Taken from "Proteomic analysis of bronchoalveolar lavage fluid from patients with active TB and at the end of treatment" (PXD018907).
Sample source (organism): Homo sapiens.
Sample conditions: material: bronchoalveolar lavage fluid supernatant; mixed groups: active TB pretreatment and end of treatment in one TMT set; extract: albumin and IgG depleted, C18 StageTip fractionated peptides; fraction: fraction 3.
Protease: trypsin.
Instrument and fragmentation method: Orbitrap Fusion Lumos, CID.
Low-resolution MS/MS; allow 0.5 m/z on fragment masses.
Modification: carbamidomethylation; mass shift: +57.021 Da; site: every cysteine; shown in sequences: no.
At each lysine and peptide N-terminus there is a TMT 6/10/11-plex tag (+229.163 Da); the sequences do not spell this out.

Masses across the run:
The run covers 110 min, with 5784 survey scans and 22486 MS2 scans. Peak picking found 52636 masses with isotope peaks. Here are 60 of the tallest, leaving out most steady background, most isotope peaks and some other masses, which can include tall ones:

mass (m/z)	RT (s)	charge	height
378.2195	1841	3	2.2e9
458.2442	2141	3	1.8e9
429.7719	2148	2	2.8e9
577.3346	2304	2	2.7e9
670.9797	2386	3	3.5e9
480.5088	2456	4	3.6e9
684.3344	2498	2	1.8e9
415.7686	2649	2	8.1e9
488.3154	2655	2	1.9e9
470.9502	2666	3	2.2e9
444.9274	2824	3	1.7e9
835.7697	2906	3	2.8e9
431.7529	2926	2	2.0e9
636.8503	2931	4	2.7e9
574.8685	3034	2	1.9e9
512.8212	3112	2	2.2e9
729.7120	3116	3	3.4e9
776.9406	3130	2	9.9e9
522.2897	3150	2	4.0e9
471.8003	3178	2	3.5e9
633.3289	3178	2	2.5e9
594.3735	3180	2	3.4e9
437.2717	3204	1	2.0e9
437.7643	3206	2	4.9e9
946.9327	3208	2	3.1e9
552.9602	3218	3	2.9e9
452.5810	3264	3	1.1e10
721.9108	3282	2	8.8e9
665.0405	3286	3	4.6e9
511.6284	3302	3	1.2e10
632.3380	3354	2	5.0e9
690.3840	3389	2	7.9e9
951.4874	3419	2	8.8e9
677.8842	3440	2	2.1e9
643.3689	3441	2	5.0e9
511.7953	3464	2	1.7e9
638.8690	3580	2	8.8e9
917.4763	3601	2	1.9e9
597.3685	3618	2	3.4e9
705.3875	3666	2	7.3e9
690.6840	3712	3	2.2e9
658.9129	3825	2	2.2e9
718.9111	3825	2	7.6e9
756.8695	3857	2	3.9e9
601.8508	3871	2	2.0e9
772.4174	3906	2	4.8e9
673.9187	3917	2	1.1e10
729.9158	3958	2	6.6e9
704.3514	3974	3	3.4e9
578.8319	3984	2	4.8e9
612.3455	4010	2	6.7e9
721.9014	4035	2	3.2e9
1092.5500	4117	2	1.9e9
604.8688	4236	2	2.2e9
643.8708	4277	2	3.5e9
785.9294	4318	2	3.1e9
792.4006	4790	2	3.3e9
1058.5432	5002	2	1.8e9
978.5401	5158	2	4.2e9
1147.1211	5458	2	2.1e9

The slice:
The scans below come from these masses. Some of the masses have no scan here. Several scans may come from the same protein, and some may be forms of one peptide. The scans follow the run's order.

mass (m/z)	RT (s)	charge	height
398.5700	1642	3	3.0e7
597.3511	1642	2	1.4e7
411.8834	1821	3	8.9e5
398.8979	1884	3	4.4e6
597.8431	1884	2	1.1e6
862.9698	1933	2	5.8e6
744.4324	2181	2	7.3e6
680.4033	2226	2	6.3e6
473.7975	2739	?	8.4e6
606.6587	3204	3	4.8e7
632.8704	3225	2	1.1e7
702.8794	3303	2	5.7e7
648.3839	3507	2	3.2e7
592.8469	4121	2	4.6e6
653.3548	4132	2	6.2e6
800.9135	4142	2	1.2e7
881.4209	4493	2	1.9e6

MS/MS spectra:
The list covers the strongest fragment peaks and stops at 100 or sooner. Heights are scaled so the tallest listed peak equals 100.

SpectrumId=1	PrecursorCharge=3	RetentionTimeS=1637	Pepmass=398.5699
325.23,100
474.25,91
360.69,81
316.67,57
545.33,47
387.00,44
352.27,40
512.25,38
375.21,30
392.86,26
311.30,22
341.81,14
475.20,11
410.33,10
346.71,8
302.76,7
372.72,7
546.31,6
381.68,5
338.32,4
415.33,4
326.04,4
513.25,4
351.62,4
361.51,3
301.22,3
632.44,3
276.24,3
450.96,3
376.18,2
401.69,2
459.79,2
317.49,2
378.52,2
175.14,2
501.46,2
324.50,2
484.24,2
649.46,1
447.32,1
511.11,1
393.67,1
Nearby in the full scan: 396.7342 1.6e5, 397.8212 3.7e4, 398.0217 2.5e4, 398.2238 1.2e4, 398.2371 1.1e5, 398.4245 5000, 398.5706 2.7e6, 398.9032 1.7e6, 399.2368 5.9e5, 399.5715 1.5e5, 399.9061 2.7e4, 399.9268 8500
Best hit: APNHAVVTR (prob. 99%)
Ions assigned: 325.23 [b4++], 474.25 [y4], 360.69 [b5++], 545.33 [y5], 512.25 [b3], 375.21 [y3], 392.86 [prec-H2O+++], 341.81 [y6++], 475.20 [y4 isotope], 410.33 [b6++], 546.31 [y5 isotope], 513.25 [b3 isotope], 301.22 [b1], 276.24 [y2], 376.18 [y3 isotope], 459.79 [b7++]

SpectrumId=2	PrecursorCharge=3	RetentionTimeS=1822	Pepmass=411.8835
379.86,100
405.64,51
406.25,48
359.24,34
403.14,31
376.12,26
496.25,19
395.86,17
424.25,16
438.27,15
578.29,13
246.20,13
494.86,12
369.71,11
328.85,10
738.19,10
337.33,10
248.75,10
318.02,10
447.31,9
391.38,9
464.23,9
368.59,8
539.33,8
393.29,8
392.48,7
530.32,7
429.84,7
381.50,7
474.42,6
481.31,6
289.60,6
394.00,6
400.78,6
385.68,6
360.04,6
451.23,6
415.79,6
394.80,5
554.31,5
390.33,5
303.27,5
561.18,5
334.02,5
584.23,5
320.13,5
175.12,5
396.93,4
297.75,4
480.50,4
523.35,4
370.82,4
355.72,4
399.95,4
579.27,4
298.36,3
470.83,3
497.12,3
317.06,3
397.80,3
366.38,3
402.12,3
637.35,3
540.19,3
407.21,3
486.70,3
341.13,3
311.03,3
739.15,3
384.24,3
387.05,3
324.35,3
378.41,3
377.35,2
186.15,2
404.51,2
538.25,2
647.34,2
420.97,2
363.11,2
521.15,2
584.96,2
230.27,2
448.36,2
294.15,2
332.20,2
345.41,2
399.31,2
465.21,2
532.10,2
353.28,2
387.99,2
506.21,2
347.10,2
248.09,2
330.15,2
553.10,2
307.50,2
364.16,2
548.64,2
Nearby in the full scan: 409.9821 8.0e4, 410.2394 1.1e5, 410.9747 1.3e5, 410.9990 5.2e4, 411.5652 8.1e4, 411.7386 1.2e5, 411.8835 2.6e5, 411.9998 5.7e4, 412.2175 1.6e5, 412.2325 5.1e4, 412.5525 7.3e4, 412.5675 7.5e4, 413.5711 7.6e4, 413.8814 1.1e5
Best hit: YANCHLAR (prob. 99%)
Ions assigned: 406.25 [prec-H2O+++], 359.24 [y3], 496.25 [y4], 438.27 [b5++], 578.29 [b3], 246.20 [y2], 494.86 [b6++], 369.71 [b4++], 328.85 [y5++], 738.19 [b4], 248.75 [y4++], 464.23 [b2], 393.29 [b1], 360.04 [y3 isotope], 175.12 [y1], 579.27 [b3 isotope], 497.12 [y4 isotope], 739.15 [b4 isotope], 465.21 [b2 isotope]

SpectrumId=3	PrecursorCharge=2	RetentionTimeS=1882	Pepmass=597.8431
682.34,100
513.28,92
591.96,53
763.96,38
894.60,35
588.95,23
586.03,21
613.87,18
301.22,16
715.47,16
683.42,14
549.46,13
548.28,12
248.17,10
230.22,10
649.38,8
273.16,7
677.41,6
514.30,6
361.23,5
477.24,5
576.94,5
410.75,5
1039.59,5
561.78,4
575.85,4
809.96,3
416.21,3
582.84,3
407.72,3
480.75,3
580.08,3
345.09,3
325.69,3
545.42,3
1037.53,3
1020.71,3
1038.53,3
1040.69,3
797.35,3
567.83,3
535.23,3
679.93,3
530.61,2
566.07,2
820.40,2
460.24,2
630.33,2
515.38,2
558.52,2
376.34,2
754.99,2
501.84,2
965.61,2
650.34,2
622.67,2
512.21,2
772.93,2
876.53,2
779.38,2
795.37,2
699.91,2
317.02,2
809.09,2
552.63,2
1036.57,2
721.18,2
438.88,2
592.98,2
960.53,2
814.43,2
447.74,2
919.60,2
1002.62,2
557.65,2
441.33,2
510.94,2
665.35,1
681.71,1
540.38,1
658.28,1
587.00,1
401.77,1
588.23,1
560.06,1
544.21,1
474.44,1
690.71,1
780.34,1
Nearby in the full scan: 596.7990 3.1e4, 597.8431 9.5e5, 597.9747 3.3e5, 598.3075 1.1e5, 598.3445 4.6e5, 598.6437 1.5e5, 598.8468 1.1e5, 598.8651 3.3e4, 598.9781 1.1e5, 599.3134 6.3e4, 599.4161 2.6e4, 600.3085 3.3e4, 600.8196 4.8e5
Best hit: APN[+0.9840]HAVVTR (prob. 99%)
Ions assigned: 682.34 [y6], 513.28 [b3], 894.60 [y8], 588.95 [prec-H2O++], 301.22 [b1], 683.42 [y6 isotope], 514.30 [b3 isotope], 545.42 [y5], 1020.71 [b8], 797.35 [y7], 820.40 [b6]

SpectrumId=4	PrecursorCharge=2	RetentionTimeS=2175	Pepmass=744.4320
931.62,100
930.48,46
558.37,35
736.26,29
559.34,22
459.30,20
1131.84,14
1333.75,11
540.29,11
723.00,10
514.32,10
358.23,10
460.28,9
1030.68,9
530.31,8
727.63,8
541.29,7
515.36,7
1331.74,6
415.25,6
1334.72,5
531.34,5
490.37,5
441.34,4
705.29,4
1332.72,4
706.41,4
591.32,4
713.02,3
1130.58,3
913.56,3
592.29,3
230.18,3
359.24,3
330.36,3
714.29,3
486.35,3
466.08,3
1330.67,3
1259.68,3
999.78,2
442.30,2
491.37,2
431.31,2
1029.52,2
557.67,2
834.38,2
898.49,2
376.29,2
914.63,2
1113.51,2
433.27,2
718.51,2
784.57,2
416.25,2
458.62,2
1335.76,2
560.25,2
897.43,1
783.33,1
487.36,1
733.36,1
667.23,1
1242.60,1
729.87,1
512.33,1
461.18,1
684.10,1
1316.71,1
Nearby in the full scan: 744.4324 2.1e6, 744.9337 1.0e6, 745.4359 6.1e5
Best hit: QTVPQNTGGK (prob. 99%)
Ions assigned: 930.48 [y7], 558.37 [b3], 736.26 [prec-NH3++], 459.30 [b2], 540.29 [b3-H2O], 358.23 [b1], 530.31 [a3], 415.25 [y2-H2O], 490.37 [y3], 441.34 [b2-H2O], 705.29 [y5], 591.32 [y4], 1130.58 [y9], 913.56 [y7-NH3], 330.36 [a1], 431.31 [a2], 1029.52 [y8], 376.29 [y1], 914.63 [y7-NH3 isotope], 433.27 [y2]

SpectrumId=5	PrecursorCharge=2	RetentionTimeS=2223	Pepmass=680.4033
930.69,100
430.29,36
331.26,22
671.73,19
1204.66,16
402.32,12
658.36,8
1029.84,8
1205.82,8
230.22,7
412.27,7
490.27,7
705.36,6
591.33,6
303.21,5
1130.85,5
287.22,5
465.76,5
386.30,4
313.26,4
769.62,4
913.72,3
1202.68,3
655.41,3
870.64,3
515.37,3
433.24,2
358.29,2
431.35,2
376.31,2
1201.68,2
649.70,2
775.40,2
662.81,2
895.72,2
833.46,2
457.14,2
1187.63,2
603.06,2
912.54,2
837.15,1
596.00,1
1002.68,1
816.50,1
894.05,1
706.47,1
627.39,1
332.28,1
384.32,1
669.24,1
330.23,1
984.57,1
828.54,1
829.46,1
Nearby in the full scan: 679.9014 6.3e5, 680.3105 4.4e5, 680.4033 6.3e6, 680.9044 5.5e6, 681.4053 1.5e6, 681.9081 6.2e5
Compared with scan 4, this peptide measures about 128.06 Da lighter. Recurring here: that scan's y2, y3, y4, y5, y7 and y8. Moved by the same mass: scan 4's b2 to 331.26 (b1 here), b3 to 430.29 (b2 here).
Best hit: TVPQNTGGK (prob. 99%)
Ions assigned: 930.69 [y7], 430.29 [b2], 331.26 [b1], 671.73 [prec-H2O++], 402.32 [a2], 1029.84 [y8], 412.27 [b2-H2O], 490.27 [y3], 705.36 [y5], 591.33 [y4], 303.21 [a1], 287.22 [y4-H2O++], 465.76 [y7++], 769.62 [b5], 655.41 [b4], 870.64 [b6], 515.37 [y8++], 433.24 [y2], 358.29 [y1-H2O], 431.35 [b2 isotope], 706.47 [y5 isotope]

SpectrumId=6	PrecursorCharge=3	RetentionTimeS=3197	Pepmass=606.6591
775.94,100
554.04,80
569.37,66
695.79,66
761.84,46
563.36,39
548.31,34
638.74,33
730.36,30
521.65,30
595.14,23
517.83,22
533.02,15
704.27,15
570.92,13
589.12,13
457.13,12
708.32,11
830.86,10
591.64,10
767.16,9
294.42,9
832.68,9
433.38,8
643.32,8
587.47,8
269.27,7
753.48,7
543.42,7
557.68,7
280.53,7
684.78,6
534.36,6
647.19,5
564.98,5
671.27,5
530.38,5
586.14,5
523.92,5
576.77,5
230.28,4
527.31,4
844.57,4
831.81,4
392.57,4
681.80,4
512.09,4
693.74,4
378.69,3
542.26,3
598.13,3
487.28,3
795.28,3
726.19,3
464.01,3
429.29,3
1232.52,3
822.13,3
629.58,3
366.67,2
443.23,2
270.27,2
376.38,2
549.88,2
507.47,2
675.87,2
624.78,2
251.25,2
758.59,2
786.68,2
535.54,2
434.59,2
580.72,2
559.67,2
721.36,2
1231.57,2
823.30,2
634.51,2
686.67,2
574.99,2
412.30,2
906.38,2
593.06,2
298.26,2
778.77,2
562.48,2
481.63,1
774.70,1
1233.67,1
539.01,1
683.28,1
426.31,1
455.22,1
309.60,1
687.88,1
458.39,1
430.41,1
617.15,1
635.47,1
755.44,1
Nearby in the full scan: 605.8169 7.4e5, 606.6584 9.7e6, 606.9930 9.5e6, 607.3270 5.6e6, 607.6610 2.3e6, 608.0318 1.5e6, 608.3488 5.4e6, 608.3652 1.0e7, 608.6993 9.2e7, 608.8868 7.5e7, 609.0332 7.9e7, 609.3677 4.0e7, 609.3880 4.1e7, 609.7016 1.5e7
Best hit: KPVEEYANCHL (prob. 90%)
Ions assigned: 695.79 [b8++], 563.36 [b10+++], 638.74 [b7++], 521.65 [b5++], 457.13 [b4++], 294.42 [b1++], 587.47 [b1], 269.27 [y2], 543.42 [y4], 429.29 [y3]

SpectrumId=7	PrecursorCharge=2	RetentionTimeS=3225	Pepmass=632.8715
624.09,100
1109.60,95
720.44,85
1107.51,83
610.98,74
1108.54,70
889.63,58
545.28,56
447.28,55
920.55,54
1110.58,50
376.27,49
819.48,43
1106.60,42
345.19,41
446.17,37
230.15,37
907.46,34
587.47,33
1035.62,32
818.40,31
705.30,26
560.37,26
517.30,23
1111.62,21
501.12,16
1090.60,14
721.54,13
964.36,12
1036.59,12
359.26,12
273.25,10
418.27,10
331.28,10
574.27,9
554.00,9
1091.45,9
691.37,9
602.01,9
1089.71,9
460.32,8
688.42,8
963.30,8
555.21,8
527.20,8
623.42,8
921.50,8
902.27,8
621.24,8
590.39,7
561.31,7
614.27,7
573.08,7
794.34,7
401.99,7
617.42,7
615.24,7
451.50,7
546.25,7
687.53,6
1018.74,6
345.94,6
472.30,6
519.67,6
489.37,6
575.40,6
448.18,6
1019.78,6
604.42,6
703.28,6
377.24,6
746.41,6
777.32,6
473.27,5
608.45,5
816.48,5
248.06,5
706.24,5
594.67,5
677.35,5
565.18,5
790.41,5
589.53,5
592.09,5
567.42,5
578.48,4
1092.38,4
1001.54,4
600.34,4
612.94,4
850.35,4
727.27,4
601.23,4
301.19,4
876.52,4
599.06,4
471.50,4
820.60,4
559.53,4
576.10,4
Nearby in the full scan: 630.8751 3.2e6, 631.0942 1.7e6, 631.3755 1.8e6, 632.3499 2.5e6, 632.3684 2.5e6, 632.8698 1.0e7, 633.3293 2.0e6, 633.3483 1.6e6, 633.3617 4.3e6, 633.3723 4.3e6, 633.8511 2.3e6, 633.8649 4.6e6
Best hit: DTVCLAK (prob. 99%)
Ions assigned: 624.09 [prec-H2O++], 720.44 [y4], 545.28 [b3], 447.28 [y2], 920.55 [y6], 376.27 [y1], 819.48 [y5], 345.19 [b1], 446.17 [b2], 818.40 [b5], 705.30 [b4], 560.37 [y3], 517.30 [a3], 721.54 [y4 isotope], 359.26 [y1-NH3], 418.27 [a2], 527.20 [b3-H2O], 921.50 [y6 isotope], 561.31 [y3 isotope], 546.25 [b3 isotope], 448.18 [y2 isotope], 377.24 [y1 isotope], 706.24 [b4 isotope], 677.35 [a4], 790.41 [a5], 820.60 [y5 isotope]

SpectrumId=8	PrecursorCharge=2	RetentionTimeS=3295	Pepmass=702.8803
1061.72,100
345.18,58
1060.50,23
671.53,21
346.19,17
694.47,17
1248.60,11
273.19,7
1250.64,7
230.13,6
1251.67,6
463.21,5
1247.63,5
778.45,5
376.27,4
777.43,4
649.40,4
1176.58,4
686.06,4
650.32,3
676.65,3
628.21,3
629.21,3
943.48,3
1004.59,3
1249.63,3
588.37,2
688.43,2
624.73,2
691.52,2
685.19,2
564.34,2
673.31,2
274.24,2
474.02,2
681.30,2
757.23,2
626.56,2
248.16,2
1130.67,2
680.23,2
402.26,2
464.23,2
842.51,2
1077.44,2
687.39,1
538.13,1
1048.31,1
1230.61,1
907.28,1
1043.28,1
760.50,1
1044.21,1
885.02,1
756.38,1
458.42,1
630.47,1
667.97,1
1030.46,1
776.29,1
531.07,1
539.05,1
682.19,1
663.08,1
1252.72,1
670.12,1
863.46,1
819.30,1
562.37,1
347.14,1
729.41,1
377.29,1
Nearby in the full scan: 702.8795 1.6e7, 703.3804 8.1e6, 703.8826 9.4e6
Best hit: none found

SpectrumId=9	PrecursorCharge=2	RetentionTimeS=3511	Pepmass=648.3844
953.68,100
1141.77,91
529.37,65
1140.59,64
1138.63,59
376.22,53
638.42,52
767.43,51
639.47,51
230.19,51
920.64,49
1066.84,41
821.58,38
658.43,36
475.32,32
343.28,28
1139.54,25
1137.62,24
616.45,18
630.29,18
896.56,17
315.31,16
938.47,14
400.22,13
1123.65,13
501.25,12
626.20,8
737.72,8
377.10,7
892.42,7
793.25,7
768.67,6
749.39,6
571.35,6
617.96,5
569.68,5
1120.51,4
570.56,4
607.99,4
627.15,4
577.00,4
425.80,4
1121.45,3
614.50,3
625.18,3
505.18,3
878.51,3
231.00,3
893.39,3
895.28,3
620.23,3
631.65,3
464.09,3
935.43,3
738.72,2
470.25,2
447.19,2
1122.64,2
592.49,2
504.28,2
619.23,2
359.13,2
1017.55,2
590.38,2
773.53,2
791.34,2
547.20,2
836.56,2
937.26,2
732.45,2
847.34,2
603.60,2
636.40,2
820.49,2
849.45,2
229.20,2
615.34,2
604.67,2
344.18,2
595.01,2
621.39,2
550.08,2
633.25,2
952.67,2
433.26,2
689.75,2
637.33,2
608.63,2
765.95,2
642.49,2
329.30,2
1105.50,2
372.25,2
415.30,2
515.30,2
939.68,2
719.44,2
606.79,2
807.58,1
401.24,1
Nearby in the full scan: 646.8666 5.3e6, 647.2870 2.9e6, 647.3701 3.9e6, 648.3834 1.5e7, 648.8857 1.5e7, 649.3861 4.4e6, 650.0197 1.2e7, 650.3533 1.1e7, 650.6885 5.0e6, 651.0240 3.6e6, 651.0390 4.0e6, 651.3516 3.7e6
Best hit: LGEEYVK (prob. 99%)
Ions assigned: 953.68 [y6], 529.37 [b3], 376.22 [y1], 638.42 [y3], 767.43 [y4], 920.64 [b6], 821.58 [b5], 658.43 [b4], 475.32 [y2], 343.28 [b1], 896.56 [y5], 315.31 [a1], 400.22 [b2], 501.25 [a3], 377.10 [y1 isotope], 749.39 [y4-H2O], 878.51 [y5-H2O], 401.24 [b2 isotope]

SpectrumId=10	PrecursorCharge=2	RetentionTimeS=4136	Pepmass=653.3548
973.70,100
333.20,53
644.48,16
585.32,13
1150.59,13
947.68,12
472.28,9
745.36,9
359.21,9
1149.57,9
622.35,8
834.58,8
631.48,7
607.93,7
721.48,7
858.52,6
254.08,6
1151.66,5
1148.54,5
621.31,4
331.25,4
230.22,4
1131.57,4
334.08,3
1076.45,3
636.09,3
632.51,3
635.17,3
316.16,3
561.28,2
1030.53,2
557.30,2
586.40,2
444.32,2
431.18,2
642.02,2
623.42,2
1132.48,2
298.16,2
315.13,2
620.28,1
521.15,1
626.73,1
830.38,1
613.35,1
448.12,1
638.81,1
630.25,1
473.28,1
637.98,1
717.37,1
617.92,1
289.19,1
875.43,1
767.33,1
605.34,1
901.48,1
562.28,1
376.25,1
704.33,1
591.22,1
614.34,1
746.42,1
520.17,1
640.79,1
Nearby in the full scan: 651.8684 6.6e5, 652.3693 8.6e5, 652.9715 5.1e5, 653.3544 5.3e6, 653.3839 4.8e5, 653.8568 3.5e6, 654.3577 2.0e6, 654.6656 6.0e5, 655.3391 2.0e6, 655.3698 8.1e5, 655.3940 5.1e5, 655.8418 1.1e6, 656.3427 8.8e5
Best hit: ELLCLDGTR (prob. 99%)
Ions assigned: 973.70 [b6], 333.20 [y3], 644.48 [prec-H2O++], 585.32 [b3], 947.68 [y8], 472.28 [b2], 745.36 [b4], 359.21 [b1], 834.58 [y7], 721.48 [y6], 858.52 [b5], 331.25 [a1], 1131.57 [b8], 316.16 [y3-NH3], 561.28 [y5], 1030.53 [b7], 557.30 [a3], 586.40 [b3 isotope], 444.32 [a2], 1132.48 [b8 isotope], 473.28 [b2 isotope], 562.28 [y5 isotope], 746.42 [b4 isotope]

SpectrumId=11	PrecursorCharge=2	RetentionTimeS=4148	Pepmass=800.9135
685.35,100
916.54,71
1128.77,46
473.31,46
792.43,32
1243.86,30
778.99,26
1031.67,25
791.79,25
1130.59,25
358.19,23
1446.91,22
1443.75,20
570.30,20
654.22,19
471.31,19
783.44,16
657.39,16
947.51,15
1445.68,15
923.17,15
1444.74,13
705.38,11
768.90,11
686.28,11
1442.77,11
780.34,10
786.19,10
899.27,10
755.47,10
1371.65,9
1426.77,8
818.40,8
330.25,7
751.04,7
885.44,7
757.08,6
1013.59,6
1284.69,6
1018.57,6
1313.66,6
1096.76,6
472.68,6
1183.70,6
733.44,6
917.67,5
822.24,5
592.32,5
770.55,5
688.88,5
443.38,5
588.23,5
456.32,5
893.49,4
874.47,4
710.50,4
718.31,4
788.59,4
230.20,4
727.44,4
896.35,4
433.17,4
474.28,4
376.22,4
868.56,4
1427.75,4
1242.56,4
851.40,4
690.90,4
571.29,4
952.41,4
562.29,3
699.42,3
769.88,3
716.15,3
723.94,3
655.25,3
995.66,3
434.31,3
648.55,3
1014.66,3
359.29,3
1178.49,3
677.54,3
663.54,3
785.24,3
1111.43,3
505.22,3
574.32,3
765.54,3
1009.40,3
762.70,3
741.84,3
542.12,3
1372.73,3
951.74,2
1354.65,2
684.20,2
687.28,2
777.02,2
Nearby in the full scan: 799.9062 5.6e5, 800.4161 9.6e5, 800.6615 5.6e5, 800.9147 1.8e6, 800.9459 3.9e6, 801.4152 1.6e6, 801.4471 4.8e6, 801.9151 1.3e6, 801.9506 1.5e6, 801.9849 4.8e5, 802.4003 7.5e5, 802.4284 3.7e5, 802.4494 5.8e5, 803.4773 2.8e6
Best hit: STSSLLEACTFR (prob. 90%)
Ions assigned: 791.79 [prec-H2O++], 654.22 [y5], 783.44 [y6], 947.51 [b7], 705.38 [b5], 1426.77 [b11], 818.40 [b6], 1284.69 [y11], 1018.57 [b8], 1183.70 [y10], 592.32 [b4], 896.35 [y7], 1427.75 [b11 isotope], 655.25 [y5 isotope], 1178.49 [b9], 677.54 [a5], 505.22 [b3], 574.32 [b4-H2O], 1009.40 [y8]

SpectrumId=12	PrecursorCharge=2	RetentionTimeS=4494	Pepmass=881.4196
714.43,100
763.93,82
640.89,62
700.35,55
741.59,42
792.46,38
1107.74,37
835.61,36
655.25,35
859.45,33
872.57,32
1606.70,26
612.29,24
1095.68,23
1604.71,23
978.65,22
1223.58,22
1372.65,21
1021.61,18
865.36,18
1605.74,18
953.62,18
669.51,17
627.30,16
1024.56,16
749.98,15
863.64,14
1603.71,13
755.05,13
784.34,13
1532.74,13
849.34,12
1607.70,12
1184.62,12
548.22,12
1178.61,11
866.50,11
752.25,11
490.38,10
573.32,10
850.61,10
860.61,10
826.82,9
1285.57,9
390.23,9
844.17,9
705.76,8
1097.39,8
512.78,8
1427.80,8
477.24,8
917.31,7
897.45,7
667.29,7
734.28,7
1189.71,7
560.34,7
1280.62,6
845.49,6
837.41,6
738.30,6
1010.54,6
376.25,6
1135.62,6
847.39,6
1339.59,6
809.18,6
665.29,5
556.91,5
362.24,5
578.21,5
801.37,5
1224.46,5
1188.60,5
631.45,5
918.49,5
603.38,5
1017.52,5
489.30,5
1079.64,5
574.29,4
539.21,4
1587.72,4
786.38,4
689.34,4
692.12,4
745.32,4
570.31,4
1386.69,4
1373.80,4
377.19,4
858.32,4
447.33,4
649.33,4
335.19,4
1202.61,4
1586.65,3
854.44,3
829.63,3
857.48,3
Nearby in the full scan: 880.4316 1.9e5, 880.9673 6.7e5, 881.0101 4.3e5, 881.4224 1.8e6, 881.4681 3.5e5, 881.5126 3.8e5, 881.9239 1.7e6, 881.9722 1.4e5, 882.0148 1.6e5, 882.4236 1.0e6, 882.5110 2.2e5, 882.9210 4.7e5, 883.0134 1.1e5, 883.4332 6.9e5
Best hit: no peptide assigned

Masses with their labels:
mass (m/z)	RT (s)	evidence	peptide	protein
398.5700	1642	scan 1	APNHAVVTR	TF
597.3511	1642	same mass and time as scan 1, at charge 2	APNHAVVTR	TF
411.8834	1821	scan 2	YANCHLAR	TF
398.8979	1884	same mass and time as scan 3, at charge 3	APN[+0.9840]HAVVTR	TF
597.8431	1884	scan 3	APN[+0.9840]HAVVTR	TF
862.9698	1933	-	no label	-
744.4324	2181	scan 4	QTVPQNTGGK	TF
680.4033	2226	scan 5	TVPQNTGGK	TF
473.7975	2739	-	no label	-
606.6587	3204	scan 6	KPVEEYANCHL	TF
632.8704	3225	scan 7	DTVCLAK	TF
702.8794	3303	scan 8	no label	-
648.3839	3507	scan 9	LGEEYVK	TF (or a close relative)
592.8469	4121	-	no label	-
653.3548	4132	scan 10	ELLCLDGTR	TF
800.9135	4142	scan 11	STSSLLEACTFR	TF
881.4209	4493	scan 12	no label	-

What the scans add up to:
- Scans 1, 2, 3, 4, 5, 6, 7, 9, 10 and 11: 9 peptides of Serotransferrin (TF, P02787). These scans cover residues 555-564, 579-609, 653-659, 670-676 and 685-696 of its 698 residues. 1 of the peptides could also come from a close relative.